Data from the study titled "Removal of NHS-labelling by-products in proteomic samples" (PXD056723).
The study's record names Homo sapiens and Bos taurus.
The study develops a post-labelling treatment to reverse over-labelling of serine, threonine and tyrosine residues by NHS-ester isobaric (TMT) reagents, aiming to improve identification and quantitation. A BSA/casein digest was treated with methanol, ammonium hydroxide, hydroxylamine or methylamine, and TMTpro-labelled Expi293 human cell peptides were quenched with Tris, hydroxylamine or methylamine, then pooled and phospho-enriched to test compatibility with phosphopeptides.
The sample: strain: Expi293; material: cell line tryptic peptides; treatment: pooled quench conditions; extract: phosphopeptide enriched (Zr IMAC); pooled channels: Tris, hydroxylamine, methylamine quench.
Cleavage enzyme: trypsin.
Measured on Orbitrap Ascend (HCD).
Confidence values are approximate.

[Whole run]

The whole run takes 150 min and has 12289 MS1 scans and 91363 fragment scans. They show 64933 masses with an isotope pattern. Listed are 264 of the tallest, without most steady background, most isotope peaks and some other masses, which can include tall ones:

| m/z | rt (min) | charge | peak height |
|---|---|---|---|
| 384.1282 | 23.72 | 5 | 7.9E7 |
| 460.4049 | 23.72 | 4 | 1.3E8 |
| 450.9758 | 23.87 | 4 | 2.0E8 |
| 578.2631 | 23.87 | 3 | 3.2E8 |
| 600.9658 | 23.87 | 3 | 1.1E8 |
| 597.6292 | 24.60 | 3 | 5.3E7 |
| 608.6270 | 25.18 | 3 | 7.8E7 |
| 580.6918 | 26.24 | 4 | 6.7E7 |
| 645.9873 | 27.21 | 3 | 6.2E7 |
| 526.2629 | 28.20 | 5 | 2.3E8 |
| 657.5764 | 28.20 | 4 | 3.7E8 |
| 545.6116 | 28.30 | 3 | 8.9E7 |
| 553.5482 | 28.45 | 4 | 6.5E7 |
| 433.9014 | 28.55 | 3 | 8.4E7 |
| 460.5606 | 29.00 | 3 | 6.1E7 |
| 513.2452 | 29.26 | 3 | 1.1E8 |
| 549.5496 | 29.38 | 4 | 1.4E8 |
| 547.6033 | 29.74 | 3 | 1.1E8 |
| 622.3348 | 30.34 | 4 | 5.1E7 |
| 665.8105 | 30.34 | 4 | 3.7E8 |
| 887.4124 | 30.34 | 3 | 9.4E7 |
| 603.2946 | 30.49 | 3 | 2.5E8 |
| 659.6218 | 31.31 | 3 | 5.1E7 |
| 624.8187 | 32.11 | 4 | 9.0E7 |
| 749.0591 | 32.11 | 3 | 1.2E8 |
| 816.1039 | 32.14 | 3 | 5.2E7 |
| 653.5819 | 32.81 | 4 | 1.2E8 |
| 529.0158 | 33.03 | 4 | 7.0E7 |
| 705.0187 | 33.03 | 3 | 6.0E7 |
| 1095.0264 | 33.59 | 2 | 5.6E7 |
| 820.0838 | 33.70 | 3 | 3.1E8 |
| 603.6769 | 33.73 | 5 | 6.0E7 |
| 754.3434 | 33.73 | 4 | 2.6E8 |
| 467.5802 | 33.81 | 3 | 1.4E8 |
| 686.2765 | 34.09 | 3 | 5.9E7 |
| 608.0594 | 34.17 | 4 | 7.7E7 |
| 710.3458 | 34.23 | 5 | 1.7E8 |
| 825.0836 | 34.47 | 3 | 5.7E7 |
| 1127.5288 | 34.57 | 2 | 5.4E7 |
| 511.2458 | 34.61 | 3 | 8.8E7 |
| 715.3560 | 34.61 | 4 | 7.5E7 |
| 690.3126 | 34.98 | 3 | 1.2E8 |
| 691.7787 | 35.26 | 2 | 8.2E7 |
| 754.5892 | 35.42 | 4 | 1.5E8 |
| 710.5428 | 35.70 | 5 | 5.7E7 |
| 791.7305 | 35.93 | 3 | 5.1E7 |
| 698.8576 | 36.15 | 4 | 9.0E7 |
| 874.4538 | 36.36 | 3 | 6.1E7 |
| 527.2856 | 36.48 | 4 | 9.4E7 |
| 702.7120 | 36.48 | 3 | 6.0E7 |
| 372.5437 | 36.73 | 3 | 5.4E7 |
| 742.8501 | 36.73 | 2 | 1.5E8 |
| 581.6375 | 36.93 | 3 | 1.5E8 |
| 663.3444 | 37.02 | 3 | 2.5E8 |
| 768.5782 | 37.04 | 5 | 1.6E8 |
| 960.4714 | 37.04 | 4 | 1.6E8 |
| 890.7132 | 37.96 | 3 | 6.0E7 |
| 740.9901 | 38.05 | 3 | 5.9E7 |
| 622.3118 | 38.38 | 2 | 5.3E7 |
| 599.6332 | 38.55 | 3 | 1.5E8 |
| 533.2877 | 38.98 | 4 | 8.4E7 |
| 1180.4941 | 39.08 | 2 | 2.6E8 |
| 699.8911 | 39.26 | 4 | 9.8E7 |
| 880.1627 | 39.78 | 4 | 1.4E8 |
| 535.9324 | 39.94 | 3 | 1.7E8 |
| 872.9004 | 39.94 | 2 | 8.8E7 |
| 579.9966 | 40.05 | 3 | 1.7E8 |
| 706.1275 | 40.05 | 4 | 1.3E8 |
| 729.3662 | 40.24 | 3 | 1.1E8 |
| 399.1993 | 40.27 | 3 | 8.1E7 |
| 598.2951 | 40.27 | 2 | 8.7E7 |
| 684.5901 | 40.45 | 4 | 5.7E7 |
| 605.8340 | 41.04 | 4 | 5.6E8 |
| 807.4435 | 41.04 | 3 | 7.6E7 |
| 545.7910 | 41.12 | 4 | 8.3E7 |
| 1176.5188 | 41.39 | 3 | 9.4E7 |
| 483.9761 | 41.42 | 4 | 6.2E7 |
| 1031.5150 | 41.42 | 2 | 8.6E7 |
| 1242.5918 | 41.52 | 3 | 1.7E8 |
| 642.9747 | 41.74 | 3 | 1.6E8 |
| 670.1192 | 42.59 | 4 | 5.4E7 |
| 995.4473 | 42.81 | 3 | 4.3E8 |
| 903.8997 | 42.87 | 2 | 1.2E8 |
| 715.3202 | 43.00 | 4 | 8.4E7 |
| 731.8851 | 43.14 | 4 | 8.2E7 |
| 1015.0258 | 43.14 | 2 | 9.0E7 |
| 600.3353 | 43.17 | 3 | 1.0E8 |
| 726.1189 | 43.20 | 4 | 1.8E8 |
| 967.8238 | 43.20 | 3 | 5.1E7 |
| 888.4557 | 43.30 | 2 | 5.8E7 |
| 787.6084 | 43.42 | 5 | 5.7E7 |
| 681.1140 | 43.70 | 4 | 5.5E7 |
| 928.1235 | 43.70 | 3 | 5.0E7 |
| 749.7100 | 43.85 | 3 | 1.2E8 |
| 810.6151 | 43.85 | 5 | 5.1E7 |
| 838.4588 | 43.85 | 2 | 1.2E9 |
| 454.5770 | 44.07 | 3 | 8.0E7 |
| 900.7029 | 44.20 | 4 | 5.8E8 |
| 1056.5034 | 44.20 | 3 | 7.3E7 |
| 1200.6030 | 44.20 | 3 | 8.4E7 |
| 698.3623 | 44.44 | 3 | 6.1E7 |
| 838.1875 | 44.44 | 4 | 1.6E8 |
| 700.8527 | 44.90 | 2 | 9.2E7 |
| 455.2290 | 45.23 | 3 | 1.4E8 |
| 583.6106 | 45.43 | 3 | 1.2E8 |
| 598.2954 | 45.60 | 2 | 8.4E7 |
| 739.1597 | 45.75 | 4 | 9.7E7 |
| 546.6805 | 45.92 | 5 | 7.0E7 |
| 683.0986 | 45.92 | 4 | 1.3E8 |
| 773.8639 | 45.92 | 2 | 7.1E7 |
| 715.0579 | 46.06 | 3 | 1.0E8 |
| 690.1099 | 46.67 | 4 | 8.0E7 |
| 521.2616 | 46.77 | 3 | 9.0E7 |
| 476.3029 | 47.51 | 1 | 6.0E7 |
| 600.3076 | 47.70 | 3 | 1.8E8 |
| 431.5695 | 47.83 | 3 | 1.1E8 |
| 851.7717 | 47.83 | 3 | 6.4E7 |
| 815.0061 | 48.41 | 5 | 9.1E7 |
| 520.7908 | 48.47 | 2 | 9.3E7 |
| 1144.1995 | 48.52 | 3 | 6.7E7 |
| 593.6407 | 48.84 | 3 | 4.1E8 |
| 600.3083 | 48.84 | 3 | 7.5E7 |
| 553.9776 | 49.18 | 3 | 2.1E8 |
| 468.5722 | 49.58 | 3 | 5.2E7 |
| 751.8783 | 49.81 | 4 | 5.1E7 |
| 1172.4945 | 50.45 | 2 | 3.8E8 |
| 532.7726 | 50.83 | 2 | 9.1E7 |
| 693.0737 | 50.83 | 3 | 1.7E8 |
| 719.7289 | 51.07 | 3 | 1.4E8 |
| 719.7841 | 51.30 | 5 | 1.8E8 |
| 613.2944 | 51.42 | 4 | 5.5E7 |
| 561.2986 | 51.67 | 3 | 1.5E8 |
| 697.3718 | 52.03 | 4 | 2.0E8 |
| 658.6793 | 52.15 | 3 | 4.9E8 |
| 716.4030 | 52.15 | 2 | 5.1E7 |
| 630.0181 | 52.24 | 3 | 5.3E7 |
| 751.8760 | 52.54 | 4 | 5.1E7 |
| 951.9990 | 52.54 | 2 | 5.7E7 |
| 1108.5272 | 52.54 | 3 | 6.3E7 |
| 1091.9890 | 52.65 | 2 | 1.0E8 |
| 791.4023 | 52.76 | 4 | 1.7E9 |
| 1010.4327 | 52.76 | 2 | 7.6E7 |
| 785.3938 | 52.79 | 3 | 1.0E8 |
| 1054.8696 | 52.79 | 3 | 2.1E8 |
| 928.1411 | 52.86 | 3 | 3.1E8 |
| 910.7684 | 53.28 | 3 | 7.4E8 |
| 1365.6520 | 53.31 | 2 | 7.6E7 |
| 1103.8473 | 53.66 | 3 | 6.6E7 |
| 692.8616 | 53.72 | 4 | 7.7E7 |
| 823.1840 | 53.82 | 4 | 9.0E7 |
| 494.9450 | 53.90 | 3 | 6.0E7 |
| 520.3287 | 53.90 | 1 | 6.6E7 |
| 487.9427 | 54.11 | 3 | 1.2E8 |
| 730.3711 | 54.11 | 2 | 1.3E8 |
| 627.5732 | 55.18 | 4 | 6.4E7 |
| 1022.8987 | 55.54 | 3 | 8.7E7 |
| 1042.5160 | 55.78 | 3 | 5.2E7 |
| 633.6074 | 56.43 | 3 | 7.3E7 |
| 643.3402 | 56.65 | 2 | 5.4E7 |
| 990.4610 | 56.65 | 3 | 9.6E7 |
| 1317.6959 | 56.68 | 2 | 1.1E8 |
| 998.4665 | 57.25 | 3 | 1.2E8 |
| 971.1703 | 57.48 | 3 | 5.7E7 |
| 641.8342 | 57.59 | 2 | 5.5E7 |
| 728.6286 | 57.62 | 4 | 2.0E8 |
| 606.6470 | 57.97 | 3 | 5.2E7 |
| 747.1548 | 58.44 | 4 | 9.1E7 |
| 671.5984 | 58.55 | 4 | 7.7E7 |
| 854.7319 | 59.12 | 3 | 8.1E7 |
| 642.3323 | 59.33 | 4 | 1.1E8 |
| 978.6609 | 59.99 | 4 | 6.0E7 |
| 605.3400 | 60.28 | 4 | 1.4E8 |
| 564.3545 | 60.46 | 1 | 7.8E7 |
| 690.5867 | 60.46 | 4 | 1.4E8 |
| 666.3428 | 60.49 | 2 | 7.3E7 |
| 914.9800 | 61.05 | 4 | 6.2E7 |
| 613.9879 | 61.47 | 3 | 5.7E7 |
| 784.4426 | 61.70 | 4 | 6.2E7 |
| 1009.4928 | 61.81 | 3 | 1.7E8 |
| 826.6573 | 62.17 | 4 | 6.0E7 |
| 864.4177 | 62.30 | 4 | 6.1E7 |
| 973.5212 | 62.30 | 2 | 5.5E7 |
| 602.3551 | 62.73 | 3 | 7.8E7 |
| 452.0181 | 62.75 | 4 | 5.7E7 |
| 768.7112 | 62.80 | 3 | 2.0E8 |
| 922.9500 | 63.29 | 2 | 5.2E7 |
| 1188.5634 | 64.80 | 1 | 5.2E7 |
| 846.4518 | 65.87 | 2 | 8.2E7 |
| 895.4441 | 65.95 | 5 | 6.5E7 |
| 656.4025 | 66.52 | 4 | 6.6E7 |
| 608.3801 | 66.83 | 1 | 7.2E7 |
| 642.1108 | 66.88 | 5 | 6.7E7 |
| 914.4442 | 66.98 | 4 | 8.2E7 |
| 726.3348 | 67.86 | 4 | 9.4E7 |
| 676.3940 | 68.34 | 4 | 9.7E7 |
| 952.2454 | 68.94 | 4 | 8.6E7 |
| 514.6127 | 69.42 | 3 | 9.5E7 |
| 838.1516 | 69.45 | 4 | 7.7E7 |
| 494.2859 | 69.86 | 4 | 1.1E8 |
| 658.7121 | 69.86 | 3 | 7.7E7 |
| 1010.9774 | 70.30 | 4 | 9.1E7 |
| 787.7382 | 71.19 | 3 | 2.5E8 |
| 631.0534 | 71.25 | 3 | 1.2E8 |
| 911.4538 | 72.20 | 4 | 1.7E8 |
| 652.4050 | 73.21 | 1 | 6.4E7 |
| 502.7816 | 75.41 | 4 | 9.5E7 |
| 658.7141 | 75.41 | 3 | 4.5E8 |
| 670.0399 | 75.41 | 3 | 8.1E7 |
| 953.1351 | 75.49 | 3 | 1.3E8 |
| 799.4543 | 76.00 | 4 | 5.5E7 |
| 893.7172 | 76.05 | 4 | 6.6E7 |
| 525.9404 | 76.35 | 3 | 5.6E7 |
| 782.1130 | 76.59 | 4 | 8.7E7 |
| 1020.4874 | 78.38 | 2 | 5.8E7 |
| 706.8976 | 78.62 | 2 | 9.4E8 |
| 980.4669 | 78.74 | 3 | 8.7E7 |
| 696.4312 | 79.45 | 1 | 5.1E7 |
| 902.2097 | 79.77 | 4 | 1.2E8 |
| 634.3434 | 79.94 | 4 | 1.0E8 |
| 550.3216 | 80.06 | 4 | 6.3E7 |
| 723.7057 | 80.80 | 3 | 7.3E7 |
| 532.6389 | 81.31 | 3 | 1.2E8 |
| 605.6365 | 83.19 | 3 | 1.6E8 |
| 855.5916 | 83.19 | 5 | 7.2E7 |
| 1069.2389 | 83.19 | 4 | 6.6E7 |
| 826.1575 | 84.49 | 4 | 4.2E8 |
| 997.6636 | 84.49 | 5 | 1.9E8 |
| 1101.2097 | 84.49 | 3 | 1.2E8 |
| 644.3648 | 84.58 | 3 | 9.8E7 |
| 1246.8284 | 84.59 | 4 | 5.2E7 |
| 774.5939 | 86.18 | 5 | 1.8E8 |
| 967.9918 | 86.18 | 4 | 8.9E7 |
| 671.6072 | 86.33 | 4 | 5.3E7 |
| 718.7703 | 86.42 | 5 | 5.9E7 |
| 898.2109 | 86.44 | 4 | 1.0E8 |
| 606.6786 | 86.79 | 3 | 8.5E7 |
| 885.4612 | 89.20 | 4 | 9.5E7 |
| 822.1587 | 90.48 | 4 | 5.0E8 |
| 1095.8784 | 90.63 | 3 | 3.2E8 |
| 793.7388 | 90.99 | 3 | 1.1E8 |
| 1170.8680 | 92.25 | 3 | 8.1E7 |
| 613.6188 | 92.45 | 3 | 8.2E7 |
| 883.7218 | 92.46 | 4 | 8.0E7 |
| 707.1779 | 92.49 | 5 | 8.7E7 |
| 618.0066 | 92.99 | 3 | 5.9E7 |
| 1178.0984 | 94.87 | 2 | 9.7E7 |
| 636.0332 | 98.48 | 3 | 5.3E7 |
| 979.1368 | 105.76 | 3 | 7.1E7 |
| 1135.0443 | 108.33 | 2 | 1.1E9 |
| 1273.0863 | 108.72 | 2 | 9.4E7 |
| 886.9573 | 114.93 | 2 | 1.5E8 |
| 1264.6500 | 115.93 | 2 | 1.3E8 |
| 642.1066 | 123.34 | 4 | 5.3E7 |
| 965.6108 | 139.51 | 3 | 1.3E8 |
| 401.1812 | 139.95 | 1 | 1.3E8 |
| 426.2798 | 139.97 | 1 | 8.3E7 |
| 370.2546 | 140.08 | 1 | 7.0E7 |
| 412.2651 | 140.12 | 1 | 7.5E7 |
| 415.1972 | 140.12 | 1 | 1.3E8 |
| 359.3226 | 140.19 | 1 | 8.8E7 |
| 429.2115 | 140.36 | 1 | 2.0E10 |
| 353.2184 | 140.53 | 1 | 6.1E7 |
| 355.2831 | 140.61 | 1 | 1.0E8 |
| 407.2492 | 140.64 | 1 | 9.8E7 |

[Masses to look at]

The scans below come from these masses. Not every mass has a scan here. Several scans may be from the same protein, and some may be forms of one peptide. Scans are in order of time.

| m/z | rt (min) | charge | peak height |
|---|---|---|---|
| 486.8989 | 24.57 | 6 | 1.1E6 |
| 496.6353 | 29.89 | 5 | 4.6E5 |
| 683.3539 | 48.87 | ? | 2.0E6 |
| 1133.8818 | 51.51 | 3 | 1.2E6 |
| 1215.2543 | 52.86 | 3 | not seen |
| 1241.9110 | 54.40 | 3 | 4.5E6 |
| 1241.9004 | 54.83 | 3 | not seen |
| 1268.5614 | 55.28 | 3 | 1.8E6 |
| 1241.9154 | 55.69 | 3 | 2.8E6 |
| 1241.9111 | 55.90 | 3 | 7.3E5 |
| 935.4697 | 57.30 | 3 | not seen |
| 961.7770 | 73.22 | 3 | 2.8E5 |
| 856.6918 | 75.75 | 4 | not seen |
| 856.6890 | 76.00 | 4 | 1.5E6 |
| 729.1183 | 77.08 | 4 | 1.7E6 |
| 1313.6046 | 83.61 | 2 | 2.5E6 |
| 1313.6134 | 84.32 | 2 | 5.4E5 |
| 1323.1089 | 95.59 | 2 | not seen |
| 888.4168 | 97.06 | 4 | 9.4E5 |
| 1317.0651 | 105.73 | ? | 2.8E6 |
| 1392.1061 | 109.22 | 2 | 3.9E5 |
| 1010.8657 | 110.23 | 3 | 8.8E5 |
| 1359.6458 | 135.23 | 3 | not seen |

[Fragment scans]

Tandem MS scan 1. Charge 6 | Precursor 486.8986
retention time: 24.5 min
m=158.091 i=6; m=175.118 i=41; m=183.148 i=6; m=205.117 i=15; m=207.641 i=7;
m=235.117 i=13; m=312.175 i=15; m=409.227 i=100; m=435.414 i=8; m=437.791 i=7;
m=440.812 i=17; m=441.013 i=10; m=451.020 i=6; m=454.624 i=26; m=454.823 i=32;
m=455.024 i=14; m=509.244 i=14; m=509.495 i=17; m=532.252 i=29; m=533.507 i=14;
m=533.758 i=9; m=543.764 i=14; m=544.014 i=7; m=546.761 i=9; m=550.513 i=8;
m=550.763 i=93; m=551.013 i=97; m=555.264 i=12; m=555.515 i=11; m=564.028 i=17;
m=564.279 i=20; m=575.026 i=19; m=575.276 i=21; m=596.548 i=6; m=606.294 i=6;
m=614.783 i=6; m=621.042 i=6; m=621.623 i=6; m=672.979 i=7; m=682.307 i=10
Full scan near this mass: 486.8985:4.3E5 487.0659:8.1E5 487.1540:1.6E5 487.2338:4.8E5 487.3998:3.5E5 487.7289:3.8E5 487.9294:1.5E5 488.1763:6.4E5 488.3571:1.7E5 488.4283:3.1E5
Ions assigned: 175.118 = y1, 312.175 = y2, 409.227 = y3, 205.117 = y3(2+), 532.252 = b11(3+), 158.091 = y1-NH3
Candidate: [TMTpro]-HSGRDDTSRYDERPGPS[Phospho]PLPHR - 30% or [TMTpro]-HS[Phospho]GRDDTSRYDERPGPSPLPHR - 15% or [TMTpro]-HSGRDDTS[Phospho]RYDERPGPSPLPHR - 10%
These differ only in where the modification sits.
Source protein: U1 small nuclear ribonucleoprotein 70 kDa (SNRNP70, P08621), if the peptide is right

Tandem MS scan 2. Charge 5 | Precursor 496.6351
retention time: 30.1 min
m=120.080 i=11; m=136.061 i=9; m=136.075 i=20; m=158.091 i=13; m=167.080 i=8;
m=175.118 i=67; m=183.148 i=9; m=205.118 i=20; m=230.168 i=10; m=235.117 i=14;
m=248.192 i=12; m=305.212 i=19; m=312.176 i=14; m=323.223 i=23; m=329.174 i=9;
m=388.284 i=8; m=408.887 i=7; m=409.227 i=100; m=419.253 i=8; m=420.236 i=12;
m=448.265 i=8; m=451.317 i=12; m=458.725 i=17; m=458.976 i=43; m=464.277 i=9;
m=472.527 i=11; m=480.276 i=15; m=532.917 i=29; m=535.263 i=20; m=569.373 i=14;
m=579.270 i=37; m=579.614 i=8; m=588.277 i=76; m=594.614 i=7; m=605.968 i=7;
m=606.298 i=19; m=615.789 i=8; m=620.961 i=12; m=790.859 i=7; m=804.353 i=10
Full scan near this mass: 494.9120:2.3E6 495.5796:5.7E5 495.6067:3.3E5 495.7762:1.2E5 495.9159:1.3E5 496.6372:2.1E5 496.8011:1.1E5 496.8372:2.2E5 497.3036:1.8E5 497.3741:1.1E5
Ions assigned: 175.118 = y1, 312.176 = y2, 409.227 = y3, 205.118 = y3(2+), 420.236 = b1, 535.263 = b2, 579.270 = b7(2+), 532.917 = b11(3+), 158.091 = y1-NH3, 235.117 = internal PH, 136.075 = imm(Y), 305.212 = whole tag
Candidate: [TMTpro]-DDTSRYDERPGPS[Phospho]PLPHR - 80%
Source protein: U1 small nuclear ribonucleoprotein 70 kDa (SNRNP70, P08621), if the peptide is right

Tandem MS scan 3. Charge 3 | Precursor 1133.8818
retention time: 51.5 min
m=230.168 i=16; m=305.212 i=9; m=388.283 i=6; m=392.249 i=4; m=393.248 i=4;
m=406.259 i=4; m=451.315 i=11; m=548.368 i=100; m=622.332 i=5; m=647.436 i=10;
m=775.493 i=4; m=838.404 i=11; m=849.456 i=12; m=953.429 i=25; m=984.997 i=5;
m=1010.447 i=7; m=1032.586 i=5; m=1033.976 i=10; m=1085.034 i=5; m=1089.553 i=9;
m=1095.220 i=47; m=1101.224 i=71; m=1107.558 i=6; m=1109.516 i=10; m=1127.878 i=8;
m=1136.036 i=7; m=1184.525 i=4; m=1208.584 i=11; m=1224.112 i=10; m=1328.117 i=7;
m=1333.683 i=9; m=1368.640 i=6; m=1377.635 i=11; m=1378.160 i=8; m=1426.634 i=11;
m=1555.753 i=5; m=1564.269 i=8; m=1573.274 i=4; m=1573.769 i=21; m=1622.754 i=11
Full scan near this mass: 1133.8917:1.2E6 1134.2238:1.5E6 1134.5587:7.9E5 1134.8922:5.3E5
Ions assigned: 451.315 = y1, 548.368 = y2, 647.436 = y3, 775.493 = y4, 1032.586 = y6, 1333.683 = y9, 1224.112 = y17(2+), 406.259 = b1, 622.332 = b3, 838.404 = b5, 953.429 = b6, 1010.447 = b7, 1109.516 = b8, 1208.584 = b9, 849.456 = b11(2+), 1033.976 = b14(2+), 1184.525 = b17(2+), 1426.634 = b21(2+), 984.997 = b14-H3PO4(2+), 1328.117 = b20-H3PO4(2+), 1101.224 = p-H3PO4(3+), 1127.878 = p-H2O(3+), 305.212 = whole tag
Candidate: [TMTpro]-TSETDDGVVGK[TMTpro]S[Phospho]SDGEDEQQVPK[TMTpro] - 50% or [TMTpro]-TSETDDGVVGK[TMTpro]SS[Phospho]DGEDEQQVPK[TMTpro] - 45%
These differ only in where the modification sits.
Source protein: Nuclear factor interleukin-3-regulated protein (NFIL3, Q16649)

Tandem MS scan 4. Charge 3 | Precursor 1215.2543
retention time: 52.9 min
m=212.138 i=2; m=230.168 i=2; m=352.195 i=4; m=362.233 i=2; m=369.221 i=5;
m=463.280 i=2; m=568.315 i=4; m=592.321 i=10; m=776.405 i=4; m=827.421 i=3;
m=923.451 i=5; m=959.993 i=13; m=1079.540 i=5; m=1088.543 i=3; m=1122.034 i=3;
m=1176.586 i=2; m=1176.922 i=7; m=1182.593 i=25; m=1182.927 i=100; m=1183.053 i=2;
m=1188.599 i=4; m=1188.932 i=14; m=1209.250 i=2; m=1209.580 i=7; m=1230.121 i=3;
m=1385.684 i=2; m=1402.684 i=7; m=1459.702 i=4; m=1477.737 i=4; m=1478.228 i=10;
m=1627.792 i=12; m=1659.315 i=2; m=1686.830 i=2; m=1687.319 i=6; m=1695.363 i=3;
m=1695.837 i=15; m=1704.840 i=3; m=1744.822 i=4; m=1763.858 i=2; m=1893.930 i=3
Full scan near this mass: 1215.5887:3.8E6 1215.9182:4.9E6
Ions assigned: 369.221 = y3, 568.315 = y5, 923.451 = y8, 1079.540 = y10, 1402.684 = y13, 1459.702 = y14, 1627.792 = y16, 362.233 = b1, 463.280 = b2, 592.321 = b3, 776.405 = b5, 1088.543 = b9, 827.421 = b14(2+), 352.195 = y3-NH3, 1477.737 = y30-H3PO4(2+), 959.993 = b17-H3PO4(2+), 1182.593 = p-H3PO4(3+), 1209.250 = p-H2O(3+), 1209.580 = p-NH3(3+), 1182.927 = p-H3PO4(3+) isotope, 1478.228 = y30-H3PO4(2+) isotope
Candidate: [TMTpro]-GTEPSPGGTPQPSRPVS[Phospho]PAGPPEGVPEEAQPPR - 90%
Source protein: B-cell CLL/lymphoma 7 protein family member C (BCL7C, Q8WUZ0)

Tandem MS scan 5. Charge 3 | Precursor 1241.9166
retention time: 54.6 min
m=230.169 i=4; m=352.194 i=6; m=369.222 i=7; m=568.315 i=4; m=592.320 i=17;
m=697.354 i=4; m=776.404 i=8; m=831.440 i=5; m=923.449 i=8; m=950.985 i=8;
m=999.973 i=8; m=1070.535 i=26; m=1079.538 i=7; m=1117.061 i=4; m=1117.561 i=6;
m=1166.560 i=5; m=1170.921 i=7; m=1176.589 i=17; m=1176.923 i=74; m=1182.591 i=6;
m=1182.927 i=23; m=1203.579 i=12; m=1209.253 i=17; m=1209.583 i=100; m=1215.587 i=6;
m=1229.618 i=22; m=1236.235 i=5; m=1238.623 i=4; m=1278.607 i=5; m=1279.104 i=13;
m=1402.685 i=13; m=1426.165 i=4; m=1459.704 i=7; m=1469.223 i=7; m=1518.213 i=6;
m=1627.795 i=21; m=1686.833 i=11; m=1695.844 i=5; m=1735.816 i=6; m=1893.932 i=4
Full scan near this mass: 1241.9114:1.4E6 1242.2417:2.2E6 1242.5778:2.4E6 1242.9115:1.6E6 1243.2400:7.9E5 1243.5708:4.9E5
Relative to scan 4, this peptide measures about 79.99 Da heavier. The peaks in common include that scan's b5, y3, y5, y8, y10, y13, y14 and y16.
Ions assigned: 369.222 = y3, 568.315 = y5, 697.354 = y6, 923.449 = y8, 1079.538 = y10, 1402.685 = y13, 1459.704 = y14, 1627.795 = y16, 1278.607 = y24(2+), 592.320 = b3, 776.404 = b5, 352.194 = y3-NH3, 1117.061 = y22-H3PO4(2+), 1229.618 = y24-H3PO4(2+), 1070.535 = b9-H3PO4, 999.973 = b17-H3PO4(2+), 1209.583 = b22-H3PO4(2+), 1209.253 = p-H3PO4(3+), 1236.235 = p-NH3(3+), 1117.561 = y22-H3PO4(2+) isotope, 1279.104 = y24(2+) isotope
Candidate: [TMTpro]-GTEPSPGGT[Phospho]PQPSRPVS[Phospho]PAGPPEGVPEEAQPPR - 70% or [TMTpro]-GTEPSPGGT[Phospho]PQPS[Phospho]RPVSPAGPPEGVPEEAQPPR - 15%
These differ only in where the modification sits.
Source protein: B-cell CLL/lymphoma 7 protein family member C (BCL7C, Q8WUZ0)

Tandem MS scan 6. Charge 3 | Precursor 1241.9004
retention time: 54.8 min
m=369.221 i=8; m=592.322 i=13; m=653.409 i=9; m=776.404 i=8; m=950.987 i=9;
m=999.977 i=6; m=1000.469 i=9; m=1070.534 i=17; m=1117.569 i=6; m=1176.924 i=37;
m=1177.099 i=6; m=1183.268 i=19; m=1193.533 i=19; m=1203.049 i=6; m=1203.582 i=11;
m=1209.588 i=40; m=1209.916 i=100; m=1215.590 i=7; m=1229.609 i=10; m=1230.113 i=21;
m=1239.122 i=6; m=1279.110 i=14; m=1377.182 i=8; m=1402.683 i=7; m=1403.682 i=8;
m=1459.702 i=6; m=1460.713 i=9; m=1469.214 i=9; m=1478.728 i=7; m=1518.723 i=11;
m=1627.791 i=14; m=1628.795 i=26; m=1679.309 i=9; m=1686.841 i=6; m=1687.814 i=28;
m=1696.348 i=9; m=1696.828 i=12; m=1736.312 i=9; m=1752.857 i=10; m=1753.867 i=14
Relative to scan 4, the neutral mass is about 79.94 Da heavier. Shared peaks include scan 4's b3, b5, y3, y13, y14 and y16.
Ions assigned: 369.221 = y3, 1402.683 = y13, 1459.702 = y14, 1627.791 = y16, 592.322 = b3, 776.404 = b5, 1696.828 = y17-H3PO4, 1229.609 = y24-H3PO4(2+), 1070.534 = b9-H3PO4, 999.977 = b17-H3PO4(2+), 1209.588 = b22-H3PO4(2+), 1230.113 = y24-H3PO4(2+) isotope, 1403.682 = y13 isotope, 1460.713 = y14 isotope, 1628.795 = y16 isotope
Candidate: [TMTpro]-GTEPSPGGT[Phospho]PQPSRPVS[Phospho]PAGPPEGVPEEAQPPR - 75% or [TMTpro]-GTEPSPGGT[Phospho]PQPS[Phospho]RPVSPAGPPEGVPEEAQPPR - 10%
These differ only in where the modification sits.
Source protein: B-cell CLL/lymphoma 7 protein family member C (BCL7C, Q8WUZ0), if the peptide is right

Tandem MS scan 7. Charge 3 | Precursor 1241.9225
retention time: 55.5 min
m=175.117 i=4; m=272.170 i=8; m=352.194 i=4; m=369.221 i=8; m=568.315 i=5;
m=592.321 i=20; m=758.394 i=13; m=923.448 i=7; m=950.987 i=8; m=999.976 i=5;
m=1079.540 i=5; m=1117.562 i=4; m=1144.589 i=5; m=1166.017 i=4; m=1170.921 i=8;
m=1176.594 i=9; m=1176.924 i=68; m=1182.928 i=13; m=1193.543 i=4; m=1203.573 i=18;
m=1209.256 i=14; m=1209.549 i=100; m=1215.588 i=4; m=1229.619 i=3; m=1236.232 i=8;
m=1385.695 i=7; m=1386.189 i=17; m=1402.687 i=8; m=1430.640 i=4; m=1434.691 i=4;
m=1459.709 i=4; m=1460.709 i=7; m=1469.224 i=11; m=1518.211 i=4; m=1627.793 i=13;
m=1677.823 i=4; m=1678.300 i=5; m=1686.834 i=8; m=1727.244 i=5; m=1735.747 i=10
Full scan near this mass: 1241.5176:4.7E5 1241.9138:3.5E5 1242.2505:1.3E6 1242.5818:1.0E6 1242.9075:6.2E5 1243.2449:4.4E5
Compared with scan 4, the neutral mass is about 80.00 Da heavier. Recurring here: that scan's b3, y3, y5, y8, y10, y13, y14 and y16.
Ions assigned: 175.117 = y1, 272.170 = y2, 369.221 = y3, 568.315 = y5, 923.448 = y8, 1079.540 = y10, 1402.687 = y13, 1459.709 = y14, 1627.793 = y16, 592.321 = b3, 352.194 = y3-NH3, 1229.619 = y24-H3PO4(2+), 1385.695 = y28-H3PO4(2+), 758.394 = b5-H3PO4, 999.976 = b17-H3PO4(2+), 1209.256 = p-H3PO4(3+), 1236.232 = p-NH3(3+), 1386.189 = y28-H3PO4(2+) isotope, 1460.709 = y14 isotope
Candidate: [TMTpro]-GTEPS[Phospho]PGGTPQPSRPVS[Phospho]PAGPPEGVPEEAQPPR - 75% or [TMTpro]-GTEPS[Phospho]PGGTPQPS[Phospho]RPVSPAGPPEGVPEEAQPPR - 10%
These differ only in where the modification sits.
Source protein: B-cell CLL/lymphoma 7 protein family member C (BCL7C, Q8WUZ0)

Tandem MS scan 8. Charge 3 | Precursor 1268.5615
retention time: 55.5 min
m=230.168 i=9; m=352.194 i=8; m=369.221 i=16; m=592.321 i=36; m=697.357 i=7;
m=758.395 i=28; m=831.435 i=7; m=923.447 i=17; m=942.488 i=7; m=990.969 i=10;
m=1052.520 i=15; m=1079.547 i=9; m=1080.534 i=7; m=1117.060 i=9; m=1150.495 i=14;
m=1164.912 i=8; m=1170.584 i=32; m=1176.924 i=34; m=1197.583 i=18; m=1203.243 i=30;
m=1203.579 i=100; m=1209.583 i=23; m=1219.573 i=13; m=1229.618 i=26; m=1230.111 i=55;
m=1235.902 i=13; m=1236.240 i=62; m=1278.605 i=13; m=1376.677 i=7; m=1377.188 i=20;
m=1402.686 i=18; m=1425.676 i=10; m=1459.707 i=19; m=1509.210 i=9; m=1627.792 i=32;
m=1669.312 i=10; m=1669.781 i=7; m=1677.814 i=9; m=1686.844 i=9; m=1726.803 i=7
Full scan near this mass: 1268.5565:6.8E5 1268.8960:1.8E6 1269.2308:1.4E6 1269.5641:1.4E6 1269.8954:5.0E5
Compared with scan 4, this peptide measures about 159.92 Da heavier. Recurring here: scan 4's b3, y3, y8, y10, y13, y14 and y16.
Ions assigned: 369.221 = y3, 697.357 = y6, 923.447 = y8, 1079.547 = y10, 1402.686 = y13, 1459.707 = y14, 1627.792 = y16, 1278.605 = y24(2+), 592.321 = b3, 352.194 = y3-NH3, 1117.060 = y22-H3PO4(2+), 1229.618 = y24-H3PO4(2+), 1425.676 = y28-H3PO4(2+), 758.395 = b5-H3PO4, 1150.495 = b9-H3PO4, 1235.902 = p-H3PO4(3+), 1230.111 = y24-H3PO4(2+) isotope
Candidate: [TMTpro]-GTEPS[Phospho]PGGT[Phospho]PQPSRPVS[Phospho]PAGPPEGVPEEAQPPR - 75% or [TMTpro]-GTEPS[Phospho]PGGT[Phospho]PQPS[Phospho]RPVSPAGPPEGVPEEAQPPR - 10%
These differ only in where the modification sits.
Source protein: B-cell CLL/lymphoma 7 protein family member C (BCL7C, Q8WUZ0)

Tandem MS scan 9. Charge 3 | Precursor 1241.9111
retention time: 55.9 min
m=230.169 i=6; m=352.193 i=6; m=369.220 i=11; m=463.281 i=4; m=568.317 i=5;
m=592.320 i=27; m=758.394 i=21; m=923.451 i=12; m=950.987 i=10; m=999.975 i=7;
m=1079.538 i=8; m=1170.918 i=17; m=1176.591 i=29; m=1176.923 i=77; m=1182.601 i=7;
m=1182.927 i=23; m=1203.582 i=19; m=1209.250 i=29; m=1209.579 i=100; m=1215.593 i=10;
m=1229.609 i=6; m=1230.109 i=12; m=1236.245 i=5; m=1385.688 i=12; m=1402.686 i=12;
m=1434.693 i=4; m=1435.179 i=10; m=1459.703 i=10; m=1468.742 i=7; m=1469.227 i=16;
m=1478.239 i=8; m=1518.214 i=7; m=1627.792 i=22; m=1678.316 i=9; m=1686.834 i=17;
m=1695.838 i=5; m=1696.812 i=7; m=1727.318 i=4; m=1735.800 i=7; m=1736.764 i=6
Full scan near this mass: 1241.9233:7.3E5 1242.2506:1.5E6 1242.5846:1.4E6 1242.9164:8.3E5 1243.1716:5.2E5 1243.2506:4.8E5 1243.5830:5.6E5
Against scan 4, the neutral mass is about 79.97 Da heavier. The peaks in common include that scan's b3, y3, y5, y8, y10, y13, y14 and y16.
Ions assigned: 369.220 = y3, 568.317 = y5, 923.451 = y8, 1079.538 = y10, 1402.686 = y13, 1459.703 = y14, 1627.792 = y16, 1434.693 = y28(2+), 463.281 = b2, 592.320 = b3, 352.193 = y3-NH3, 1696.812 = y17-H3PO4, 1229.609 = y24-H3PO4(2+), 1385.688 = y28-H3PO4(2+), 758.394 = b5-H3PO4, 999.975 = b17-H3PO4(2+), 1209.579 = b22-H3PO4(2+), 1209.250 = p-H3PO4(3+), 1236.245 = p-NH3(3+), 1230.109 = y24-H3PO4(2+) isotope
Candidate: [TMTpro]-GTEPS[Phospho]PGGTPQPSRPVS[Phospho]PAGPPEGVPEEAQPPR - 80% or [TMTpro]-GTEPS[Phospho]PGGTPQPS[Phospho]RPVSPAGPPEGVPEEAQPPR - 5%
These differ only in where the modification sits.
Source protein: B-cell CLL/lymphoma 7 protein family member C (BCL7C, Q8WUZ0)

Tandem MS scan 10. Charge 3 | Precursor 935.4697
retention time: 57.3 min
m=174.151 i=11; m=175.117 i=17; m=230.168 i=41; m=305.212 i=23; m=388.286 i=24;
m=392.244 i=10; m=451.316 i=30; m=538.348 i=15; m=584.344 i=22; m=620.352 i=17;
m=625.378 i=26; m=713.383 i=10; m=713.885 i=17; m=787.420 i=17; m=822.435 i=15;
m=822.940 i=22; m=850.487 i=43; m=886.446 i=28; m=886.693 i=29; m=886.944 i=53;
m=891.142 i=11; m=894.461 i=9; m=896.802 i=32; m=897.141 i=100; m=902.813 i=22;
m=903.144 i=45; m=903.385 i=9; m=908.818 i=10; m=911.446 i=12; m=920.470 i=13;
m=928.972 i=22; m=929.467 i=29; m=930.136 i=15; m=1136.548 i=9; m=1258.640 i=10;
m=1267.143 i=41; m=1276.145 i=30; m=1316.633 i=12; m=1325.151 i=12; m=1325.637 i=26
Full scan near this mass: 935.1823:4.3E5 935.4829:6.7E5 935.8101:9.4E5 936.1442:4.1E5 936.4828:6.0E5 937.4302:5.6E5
Ions assigned: 451.316 = y1, 538.348 = y2, 625.378 = y3, 850.487 = y5, 392.244 = b1, 620.352 = b3, 584.344 = b5(2+), 713.383 = b7(2+), 822.435 = b9(2+), 894.461 = b11(2+), 928.972 = b12-H3PO4(2+), 902.813 = p-H3PO4(3+), 929.467 = p-H2O(3+), 305.212 = whole tag, 713.885 = b7(2+) isotope, 822.940 = b9(2+) isotope, 903.144 = p-H3PO4(3+) isotope
Candidate: [TMTpro]-SIDK[TMTpro]DEEFAGSS[Phospho]PQSSK[TMTpro] - 95%
Source protein: Fanconi-associated nuclease 1 (FAN1, Q9Y2M0)

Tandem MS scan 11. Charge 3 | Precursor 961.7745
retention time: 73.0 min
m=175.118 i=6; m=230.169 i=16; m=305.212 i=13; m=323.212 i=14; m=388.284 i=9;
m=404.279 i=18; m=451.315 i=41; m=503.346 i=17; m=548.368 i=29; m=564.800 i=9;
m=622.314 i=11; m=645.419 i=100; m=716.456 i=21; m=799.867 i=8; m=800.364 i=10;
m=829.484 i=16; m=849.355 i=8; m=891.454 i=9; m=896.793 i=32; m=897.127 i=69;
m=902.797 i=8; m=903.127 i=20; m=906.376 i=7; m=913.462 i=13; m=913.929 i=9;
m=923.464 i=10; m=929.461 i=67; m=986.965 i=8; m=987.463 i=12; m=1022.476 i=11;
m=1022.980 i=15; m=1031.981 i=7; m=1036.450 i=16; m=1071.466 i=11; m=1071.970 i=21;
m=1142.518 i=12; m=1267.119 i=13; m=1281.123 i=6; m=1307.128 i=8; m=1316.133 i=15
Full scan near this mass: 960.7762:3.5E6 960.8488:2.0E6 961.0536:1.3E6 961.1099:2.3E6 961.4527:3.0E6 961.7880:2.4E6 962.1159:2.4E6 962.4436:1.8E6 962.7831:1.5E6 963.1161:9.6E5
Ions assigned: none
Candidate: unknown

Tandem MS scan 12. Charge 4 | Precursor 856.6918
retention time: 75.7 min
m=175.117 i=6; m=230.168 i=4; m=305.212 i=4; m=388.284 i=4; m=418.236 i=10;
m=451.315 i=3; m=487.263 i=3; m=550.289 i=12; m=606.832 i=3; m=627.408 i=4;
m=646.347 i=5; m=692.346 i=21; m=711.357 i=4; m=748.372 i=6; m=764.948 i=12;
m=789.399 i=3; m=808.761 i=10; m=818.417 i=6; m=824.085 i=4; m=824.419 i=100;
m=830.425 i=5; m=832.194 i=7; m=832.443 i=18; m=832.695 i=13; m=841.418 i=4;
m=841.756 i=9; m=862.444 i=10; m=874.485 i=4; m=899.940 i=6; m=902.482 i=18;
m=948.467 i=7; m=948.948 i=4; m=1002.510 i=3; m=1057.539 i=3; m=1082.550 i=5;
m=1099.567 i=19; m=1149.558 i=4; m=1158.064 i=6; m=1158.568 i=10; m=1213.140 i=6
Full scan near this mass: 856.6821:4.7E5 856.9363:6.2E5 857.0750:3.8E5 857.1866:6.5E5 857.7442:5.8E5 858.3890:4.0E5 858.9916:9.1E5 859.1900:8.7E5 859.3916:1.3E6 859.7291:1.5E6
Ions assigned: 175.117 = y1, 418.236 = y4, 646.347 = y6, 1002.510 = y10, 1099.567 = y11, 550.289 = y11(2+), 841.418 = y22(3+), 692.346 = b4, 789.399 = b5, 902.482 = b6, 764.948 = b9(2+), 1082.550 = y11-NH3, 874.485 = a6, 832.194 = p-H3PO4(4+), 627.408 = internal PPK[TMTpro], 305.212 = whole tag, 832.443 = p-H3PO4(4+) isotope, 832.695 = p-H3PO4(4+) 2nd isotope, 841.756 = y22(3+) isotope
Candidate: [TMTpro]-NSGEPLPPK[TMTpro]PGPGS[Phospho]PSHPGALDLDGVSR - 65% or [TMTpro]-NSGEPLPPK[TMTpro]PGPGSPS[Phospho]HPGALDLDGVSR - 20%
These differ only in where the modification sits.
Source protein: SH3 and PX domain-containing protein 2B (SH3PXD2B, A1X283)

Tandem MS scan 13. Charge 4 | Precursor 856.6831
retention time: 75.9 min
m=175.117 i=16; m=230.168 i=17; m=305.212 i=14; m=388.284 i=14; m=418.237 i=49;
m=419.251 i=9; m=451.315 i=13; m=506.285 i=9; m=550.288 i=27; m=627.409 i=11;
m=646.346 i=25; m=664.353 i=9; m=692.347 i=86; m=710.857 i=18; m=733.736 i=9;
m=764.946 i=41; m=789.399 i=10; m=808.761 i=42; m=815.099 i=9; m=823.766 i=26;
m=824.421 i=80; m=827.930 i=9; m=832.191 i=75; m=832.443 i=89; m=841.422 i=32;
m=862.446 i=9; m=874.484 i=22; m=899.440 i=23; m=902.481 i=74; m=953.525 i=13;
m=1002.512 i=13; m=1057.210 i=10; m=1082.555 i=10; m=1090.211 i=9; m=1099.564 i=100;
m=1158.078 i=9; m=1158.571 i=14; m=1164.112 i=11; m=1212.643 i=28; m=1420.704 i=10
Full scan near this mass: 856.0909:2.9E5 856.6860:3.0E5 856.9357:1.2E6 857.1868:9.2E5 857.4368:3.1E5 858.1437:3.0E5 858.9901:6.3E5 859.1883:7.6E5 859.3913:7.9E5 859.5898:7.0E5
Ions assigned: 175.117 = y1, 418.237 = y4, 646.346 = y6, 1002.512 = y10, 1099.564 = y11, 550.288 = y11(2+), 1420.704 = y14, 710.857 = y14(2+), 841.422 = y22(3+), 419.251 = b1, 506.285 = b2, 692.347 = b4, 789.399 = b5, 902.481 = b6, 764.946 = b9(2+), 899.440 = y19-H3PO4(2+), 1164.112 = y21-H3PO4(2+), 1212.643 = y22-H3PO4(2+), 953.525 = b14-H3PO4(2+), 664.353 = a4, 874.484 = a6, 832.191 = p-H3PO4(4+), 627.409 = internal PPK[TMTpro], 305.212 = whole tag, 832.443 = p-H3PO4(4+) isotope
Candidate: [TMTpro]-NSGEPLPPK[TMTpro]PGPGS[Phospho]PSHPGALDLDGVSR - 90%
Source protein: SH3 and PX domain-containing protein 2B (SH3PXD2B, A1X283)

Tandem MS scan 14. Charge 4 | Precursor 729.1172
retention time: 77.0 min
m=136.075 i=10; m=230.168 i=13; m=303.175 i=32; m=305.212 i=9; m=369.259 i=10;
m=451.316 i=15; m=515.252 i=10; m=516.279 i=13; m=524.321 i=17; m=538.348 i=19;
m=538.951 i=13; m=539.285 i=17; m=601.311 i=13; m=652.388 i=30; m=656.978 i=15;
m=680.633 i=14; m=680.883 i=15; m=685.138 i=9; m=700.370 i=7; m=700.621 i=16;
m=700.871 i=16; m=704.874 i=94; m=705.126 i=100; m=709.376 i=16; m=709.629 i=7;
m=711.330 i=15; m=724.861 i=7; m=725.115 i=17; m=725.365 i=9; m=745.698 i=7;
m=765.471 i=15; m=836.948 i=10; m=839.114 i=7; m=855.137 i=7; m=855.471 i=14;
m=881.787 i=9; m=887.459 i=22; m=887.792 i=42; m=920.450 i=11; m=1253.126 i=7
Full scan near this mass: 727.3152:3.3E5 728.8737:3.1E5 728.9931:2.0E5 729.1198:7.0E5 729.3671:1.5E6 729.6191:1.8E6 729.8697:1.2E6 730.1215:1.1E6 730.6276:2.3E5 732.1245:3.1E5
Ions assigned: 451.316 = y1, 538.348 = y2, 652.388 = y3, 765.471 = y4, 724.861 = p-NH3(4+), 136.075 = imm(Y), 305.212 = whole tag, 725.115 = p-NH3(4+) isotope, 725.365 = p-NH3(4+) 2nd isotope
Candidate: [TMTpro]-S[Phospho]ILQEENRRDSWSYINSK[TMTpro] - 35% or [TMTpro]-SILQEENRRDS[Phospho]WSYINSK[TMTpro] - 10% or [TMTpro]-SILQEENRRDSWS[Phospho]YINSK[TMTpro] - 10%
These differ only in where the modification sits.
Source protein: Integrin alpha-4 (ITGA4, P13612), if the peptide is right

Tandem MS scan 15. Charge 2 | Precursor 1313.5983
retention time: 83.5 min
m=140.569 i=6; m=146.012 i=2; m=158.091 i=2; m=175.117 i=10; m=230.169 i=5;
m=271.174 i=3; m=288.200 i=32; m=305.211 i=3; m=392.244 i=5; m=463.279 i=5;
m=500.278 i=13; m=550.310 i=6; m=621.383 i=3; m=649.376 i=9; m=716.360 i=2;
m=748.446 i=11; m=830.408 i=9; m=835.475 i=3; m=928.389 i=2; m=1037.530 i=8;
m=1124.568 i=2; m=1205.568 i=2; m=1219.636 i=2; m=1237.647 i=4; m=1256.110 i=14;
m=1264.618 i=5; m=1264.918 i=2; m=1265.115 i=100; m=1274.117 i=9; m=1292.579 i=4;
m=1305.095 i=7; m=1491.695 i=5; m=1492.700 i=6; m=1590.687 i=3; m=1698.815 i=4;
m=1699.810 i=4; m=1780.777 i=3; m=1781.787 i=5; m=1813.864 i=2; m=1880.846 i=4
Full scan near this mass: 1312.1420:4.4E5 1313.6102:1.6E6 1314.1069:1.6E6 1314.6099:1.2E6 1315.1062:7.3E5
Ions assigned: 175.117 = y1, 288.200 = y2, 500.278 = y4, 928.389 = y7, 392.244 = b1, 463.279 = b2, 550.310 = b3, 649.376 = b4, 748.446 = b5, 835.475 = b6, 1037.530 = b8, 1124.568 = b9, 1237.647 = b10, 1698.815 = b15, 158.091 = y1-NH3, 271.174 = y2-NH3, 716.360 = y6-H3PO4, 830.408 = y7-H3PO4, 1491.695 = y14-H3PO4, 1780.777 = y17-H3PO4, 1219.636 = b10-H2O, 621.383 = a4, 1264.618 = p-H3PO4(2+), 1305.095 = p-NH3(2+), 305.211 = whole tag, 1492.700 = y14-H3PO4 isotope, 1699.810 = b15 isotope, 1781.787 = y17-H3PO4 isotope
Candidate: [TMTpro]-SASVVSSDSISTSADNFS[Phospho]PDLR - 99%
Source protein: Phosphatidylinositol-3,5-bisphosphate 3-phosphatase MTMR2 (MTMR2, Q13614)

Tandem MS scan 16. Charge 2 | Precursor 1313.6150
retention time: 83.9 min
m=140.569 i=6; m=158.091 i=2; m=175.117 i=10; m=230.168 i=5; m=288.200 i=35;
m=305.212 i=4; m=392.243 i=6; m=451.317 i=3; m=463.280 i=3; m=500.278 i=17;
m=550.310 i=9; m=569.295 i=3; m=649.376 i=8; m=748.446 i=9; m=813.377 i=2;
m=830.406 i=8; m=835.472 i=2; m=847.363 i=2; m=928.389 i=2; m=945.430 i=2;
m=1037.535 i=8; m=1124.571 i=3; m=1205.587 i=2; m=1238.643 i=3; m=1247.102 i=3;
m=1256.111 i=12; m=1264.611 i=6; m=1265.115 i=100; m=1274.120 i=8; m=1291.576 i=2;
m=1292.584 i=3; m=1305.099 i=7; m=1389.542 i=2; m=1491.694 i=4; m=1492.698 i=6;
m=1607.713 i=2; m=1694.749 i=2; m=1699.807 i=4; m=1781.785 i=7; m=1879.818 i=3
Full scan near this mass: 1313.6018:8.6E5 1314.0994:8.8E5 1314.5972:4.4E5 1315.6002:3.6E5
The same precursor as scan 15 and at about the same time. Recurring here: that scan's b5, b6, b8, b9, y1, y2, y4 and y7.
Ions assigned: 175.117 = y1, 288.200 = y2, 500.278 = y4, 928.389 = y7, 1389.542 = y12, 392.243 = b1, 463.280 = b2, 550.310 = b3, 649.376 = b4, 748.446 = b5, 835.472 = b6, 1037.535 = b8, 1124.571 = b9, 158.091 = y1-NH3, 569.295 = y5-H3PO4, 830.406 = y7-H3PO4, 945.430 = y8-H3PO4, 1291.576 = y12-H3PO4, 1491.694 = y14-H3PO4, 1264.611 = p-H3PO4(2+), 1305.099 = p-NH3(2+), 305.212 = whole tag, 1292.584 = y12-H3PO4 isotope, 1492.698 = y14-H3PO4 isotope
Candidate: [TMTpro]-SASVVSSDSISTSADNFS[Phospho]PDLR - 99%
Source protein: Phosphatidylinositol-3,5-bisphosphate 3-phosphatase MTMR2 (MTMR2, Q13614)

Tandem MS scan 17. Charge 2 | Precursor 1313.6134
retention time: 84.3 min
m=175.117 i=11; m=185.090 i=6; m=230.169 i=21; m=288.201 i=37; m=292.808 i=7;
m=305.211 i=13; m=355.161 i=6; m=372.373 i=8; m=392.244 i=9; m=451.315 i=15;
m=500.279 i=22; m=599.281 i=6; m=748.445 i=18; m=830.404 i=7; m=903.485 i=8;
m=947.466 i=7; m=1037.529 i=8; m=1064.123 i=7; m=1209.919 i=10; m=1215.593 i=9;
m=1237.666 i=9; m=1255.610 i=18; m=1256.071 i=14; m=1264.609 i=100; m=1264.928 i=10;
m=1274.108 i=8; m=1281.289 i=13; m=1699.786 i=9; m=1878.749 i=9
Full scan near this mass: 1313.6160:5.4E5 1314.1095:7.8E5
The same precursor as scan 16 and at about the same time. Shared peaks include scan 16's b1, b5, b8, y1, y2 and y4.
Ions assigned: 175.117 = y1, 288.201 = y2, 500.279 = y4, 1878.749 = y17, 392.244 = b1, 748.445 = b5, 1037.529 = b8, 1237.666 = b10, 830.404 = y7-H3PO4, 1264.609 = p-H3PO4(2+), 305.211 = whole tag
Candidate: [TMTpro]-SASVVSSDSISTSADNFS[Phospho]PDLR - 85%
Source protein: Phosphatidylinositol-3,5-bisphosphate 3-phosphatase MTMR2 (MTMR2, Q13614)

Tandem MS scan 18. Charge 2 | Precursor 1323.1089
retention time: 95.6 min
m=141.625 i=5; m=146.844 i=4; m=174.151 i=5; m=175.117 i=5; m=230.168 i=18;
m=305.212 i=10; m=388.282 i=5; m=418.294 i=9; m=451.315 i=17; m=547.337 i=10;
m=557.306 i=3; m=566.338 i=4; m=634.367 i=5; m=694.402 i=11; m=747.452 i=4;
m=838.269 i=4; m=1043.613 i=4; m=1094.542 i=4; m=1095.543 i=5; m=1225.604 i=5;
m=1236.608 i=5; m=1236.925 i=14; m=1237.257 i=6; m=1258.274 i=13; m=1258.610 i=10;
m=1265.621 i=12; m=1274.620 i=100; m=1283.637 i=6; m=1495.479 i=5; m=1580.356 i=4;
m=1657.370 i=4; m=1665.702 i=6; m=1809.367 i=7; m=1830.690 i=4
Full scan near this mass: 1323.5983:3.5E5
Ions assigned: 451.315 = y1, 566.338 = y2, 694.402 = y4, 418.294 = b1, 547.337 = b2, 634.367 = b3, 747.452 = b4, 305.212 = whole tag
Candidate: [TMTpro]-LESLYSDEEDES[Phospho]AVGADK[TMTpro] - 45% or [TMTpro]-LESLYS[Phospho]DEEDESAVGADK[TMTpro] - 40%
These differ only in where the modification sits.
Source protein: Solute carrier family 12 member 4 (SLC12A4, Q9UP95)

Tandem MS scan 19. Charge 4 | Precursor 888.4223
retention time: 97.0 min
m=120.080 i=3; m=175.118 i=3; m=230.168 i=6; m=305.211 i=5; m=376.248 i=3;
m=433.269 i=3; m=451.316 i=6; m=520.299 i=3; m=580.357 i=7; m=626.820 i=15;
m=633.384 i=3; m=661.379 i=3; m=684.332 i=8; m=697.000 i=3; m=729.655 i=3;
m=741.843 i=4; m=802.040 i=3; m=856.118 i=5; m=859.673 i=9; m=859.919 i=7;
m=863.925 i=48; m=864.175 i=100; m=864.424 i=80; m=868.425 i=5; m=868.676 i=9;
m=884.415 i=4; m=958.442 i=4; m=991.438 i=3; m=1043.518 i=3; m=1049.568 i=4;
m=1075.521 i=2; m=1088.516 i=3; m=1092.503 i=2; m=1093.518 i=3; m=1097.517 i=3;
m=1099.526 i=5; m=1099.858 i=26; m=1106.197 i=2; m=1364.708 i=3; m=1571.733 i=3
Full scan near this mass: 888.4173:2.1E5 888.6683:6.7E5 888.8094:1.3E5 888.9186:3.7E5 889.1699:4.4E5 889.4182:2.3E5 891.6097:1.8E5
Ions assigned: 451.316 = y1, 580.357 = y2, 626.820 = y8(2+), 684.332 = y9(2+), 741.843 = y10(2+), 729.655 = y15(3+), 376.248 = b1, 433.269 = b2, 520.299 = b3, 633.384 = b4, 1049.568 = b8, 1364.708 = b11, 1092.503 = b17(2+), 1043.518 = b17-H3PO4(2+), 863.925 = p-H3PO4(4+), 120.080 = imm(F), 305.211 = whole tag, 864.175 = p-H3PO4(4+) isotope, 864.424 = p-H3PO4(4+) 2nd isotope
Candidate: [TMTpro]-AGSISTLDSLDFARYS[Phospho]DDGNRETDEK[TMTpro] - 65% or [TMTpro]-AGSISTLDSLDFARY[Phospho]SDDGNRETDEK[TMTpro] - 15% or [TMTpro]-AGSISTLDS[Phospho]LDFARYSDDGNRETDEK[TMTpro] - 5%
These differ only in where the modification sits.
Source protein: RAB11-binding protein RELCH (RELCH, Q9P260)

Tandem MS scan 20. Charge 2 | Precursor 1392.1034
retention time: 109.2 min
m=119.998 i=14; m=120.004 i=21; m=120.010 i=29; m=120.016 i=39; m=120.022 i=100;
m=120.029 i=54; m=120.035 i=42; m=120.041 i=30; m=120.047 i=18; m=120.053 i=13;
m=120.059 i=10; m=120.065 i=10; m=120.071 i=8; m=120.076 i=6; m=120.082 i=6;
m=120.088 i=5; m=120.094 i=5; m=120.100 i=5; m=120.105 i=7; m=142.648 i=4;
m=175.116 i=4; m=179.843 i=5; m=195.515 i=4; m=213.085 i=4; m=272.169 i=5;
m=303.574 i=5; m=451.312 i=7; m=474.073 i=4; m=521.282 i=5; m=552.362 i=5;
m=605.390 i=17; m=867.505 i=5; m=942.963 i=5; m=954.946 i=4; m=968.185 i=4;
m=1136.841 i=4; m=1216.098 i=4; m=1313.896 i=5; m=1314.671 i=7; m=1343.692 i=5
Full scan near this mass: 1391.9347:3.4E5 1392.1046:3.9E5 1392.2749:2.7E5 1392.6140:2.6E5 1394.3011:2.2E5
Ions assigned: none
Candidate: unassigned

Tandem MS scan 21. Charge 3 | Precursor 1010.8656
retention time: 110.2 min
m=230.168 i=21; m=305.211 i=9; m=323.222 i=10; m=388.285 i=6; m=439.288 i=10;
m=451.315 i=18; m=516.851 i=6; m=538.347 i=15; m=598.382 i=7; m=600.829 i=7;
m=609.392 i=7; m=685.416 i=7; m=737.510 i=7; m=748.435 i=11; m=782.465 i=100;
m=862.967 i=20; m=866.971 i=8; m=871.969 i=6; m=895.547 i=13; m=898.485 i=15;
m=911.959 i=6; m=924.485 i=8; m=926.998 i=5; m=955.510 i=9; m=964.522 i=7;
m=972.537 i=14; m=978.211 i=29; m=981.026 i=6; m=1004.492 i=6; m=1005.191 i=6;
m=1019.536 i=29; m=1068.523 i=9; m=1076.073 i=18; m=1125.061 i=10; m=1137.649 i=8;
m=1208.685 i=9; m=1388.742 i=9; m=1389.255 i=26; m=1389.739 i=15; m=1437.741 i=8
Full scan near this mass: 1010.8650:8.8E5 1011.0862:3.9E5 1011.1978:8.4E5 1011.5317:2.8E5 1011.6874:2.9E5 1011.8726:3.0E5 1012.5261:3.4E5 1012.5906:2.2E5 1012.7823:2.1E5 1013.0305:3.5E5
Ions assigned: 451.315 = y1, 538.347 = y2, 685.416 = y3, 782.465 = y4, 895.547 = y5, 1137.649 = y8, 1208.685 = y9, 1437.741 = y11, 737.510 = b1, 911.959 = b10(2+), 1004.492 = b13(2+), 1068.523 = b14(2+), 1125.061 = b15(2+), 516.851 = b4-H3PO4(2+), 609.392 = b6-H3PO4(2+), 748.435 = b8-H3PO4(2+), 862.967 = b10-H3PO4(2+), 898.485 = b11-H3PO4(2+), 926.998 = b12-H3PO4(2+), 955.510 = b13-H3PO4(2+), 1019.536 = b14-H3PO4(2+), 1076.073 = b15-H3PO4(2+), 978.211 = p-H3PO4(3+), 1005.191 = p-NH3(3+), 305.211 = whole tag
Candidate: [TMTpro]-K[TMTpro]LS[Phospho]LGQYDNDAGGQLPFSK[TMTpro] - 99%
Source protein: Tensin-3 (TNS3, Q68CZ2)

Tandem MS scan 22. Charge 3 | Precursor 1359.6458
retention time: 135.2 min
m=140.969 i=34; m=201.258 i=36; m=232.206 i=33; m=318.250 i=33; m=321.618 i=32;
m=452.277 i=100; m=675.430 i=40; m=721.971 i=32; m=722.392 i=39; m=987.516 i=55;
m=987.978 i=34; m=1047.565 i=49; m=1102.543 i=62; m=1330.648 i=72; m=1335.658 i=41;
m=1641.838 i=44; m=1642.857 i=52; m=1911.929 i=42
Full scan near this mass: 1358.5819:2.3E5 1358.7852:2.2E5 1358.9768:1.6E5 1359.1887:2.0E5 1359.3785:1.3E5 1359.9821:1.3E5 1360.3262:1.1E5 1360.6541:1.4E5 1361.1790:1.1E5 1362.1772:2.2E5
Ions assigned: 987.516 = y8, 1102.543 = y9, 1330.648 = y11, 1641.838 = y14, 452.277 = b1, 1047.565 = b7
Candidate: [TMTpro]-FPGDQVVNGAGPELSTGPSPGS[Phospho]PTLDIDQSIEQLNR - 35% or [TMTpro]-FPGDQVVNGAGPELSTGPS[Phospho]PGSPTLDIDQSIEQLNR - 15%
These differ only in where the modification sits.
Source protein: Tensin-3 (TNS3, Q68CZ2), if the peptide is right

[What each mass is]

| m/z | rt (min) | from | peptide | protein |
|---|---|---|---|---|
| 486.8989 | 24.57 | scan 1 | [TMTpro]-HSGRDDTSRYDERPGPS[Phospho]PLPHR (only a guess) | SNRNP70, if the peptide is right |
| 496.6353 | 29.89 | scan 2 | [TMTpro]-DDTSRYDERPGPS[Phospho]PLPHR (uncertain) | SNRNP70, if the peptide is right |
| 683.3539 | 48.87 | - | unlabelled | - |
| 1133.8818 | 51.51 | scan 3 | [TMTpro]-TSETDDGVVGK[TMTpro]S[Phospho]SDGEDEQQVPK[TMTpro] (site uncertain) | NFIL3 |
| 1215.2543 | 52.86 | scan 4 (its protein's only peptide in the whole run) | [TMTpro]-GTEPSPGGTPQPSRPVS[Phospho]PAGPPEGVPEEAQPPR | BCL7C (rests on one peptide) |
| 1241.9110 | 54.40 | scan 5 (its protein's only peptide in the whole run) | [TMTpro]-GTEPSPGGT[Phospho]PQPSRPVS[Phospho]PAGPPEGVPEEAQPPR (site uncertain) | BCL7C (rests on one peptide) |
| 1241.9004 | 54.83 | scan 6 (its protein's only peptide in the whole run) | [TMTpro]-GTEPSPGGT[Phospho]PQPSRPVS[Phospho]PAGPPEGVPEEAQPPR (uncertain) | BCL7C, if the peptide is right (rests on one peptide) |
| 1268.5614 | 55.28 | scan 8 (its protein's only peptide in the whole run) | [TMTpro]-GTEPS[Phospho]PGGT[Phospho]PQPSRPVS[Phospho]PAGPPEGVPEEAQPPR (site uncertain) | BCL7C (rests on one peptide) |
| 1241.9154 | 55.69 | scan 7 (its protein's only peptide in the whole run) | [TMTpro]-GTEPS[Phospho]PGGTPQPSRPVS[Phospho]PAGPPEGVPEEAQPPR (site uncertain) | BCL7C (rests on one peptide) |
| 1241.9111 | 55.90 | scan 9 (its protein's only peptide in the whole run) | [TMTpro]-GTEPS[Phospho]PGGTPQPSRPVS[Phospho]PAGPPEGVPEEAQPPR (site uncertain) | BCL7C (rests on one peptide) |
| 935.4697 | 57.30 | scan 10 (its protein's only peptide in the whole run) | [TMTpro]-SIDK[TMTpro]DEEFAGSS[Phospho]PQSSK[TMTpro] | FAN1 (rests on one peptide) |
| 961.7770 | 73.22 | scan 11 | unlabelled | - |
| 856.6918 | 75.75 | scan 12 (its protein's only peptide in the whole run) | [TMTpro]-NSGEPLPPK[TMTpro]PGPGS[Phospho]PSHPGALDLDGVSR (site uncertain) | SH3PXD2B (rests on one peptide) |
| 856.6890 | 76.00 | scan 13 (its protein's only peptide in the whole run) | [TMTpro]-NSGEPLPPK[TMTpro]PGPGS[Phospho]PSHPGALDLDGVSR | SH3PXD2B (rests on one peptide) |
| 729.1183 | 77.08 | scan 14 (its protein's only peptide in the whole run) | [TMTpro]-S[Phospho]ILQEENRRDSWSYINSK[TMTpro] (only a guess) | ITGA4, if the peptide is right (rests on one peptide) |
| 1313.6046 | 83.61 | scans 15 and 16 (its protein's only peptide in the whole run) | [TMTpro]-SASVVSSDSISTSADNFS[Phospho]PDLR | MTMR2 (rests on one peptide) |
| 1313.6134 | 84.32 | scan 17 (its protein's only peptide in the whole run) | [TMTpro]-SASVVSSDSISTSADNFS[Phospho]PDLR | MTMR2 (rests on one peptide) |
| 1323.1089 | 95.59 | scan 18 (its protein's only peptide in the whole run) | [TMTpro]-LESLYSDEEDES[Phospho]AVGADK[TMTpro] (site uncertain) | SLC12A4 (rests on one peptide) |
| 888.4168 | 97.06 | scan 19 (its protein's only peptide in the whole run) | [TMTpro]-AGSISTLDSLDFARYS[Phospho]DDGNRETDEK[TMTpro] (site uncertain) | RELCH (rests on one peptide) |
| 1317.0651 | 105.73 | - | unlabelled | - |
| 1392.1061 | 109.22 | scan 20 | unlabelled | - |
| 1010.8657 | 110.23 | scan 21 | [TMTpro]-K[TMTpro]LS[Phospho]LGQYDNDAGGQLPFSK[TMTpro] | TNS3 |
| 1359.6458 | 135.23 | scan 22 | [TMTpro]-FPGDQVVNGAGPELSTGPSPGS[Phospho]PTLDIDQSIEQLNR (only a guess) | TNS3, if the peptide is right |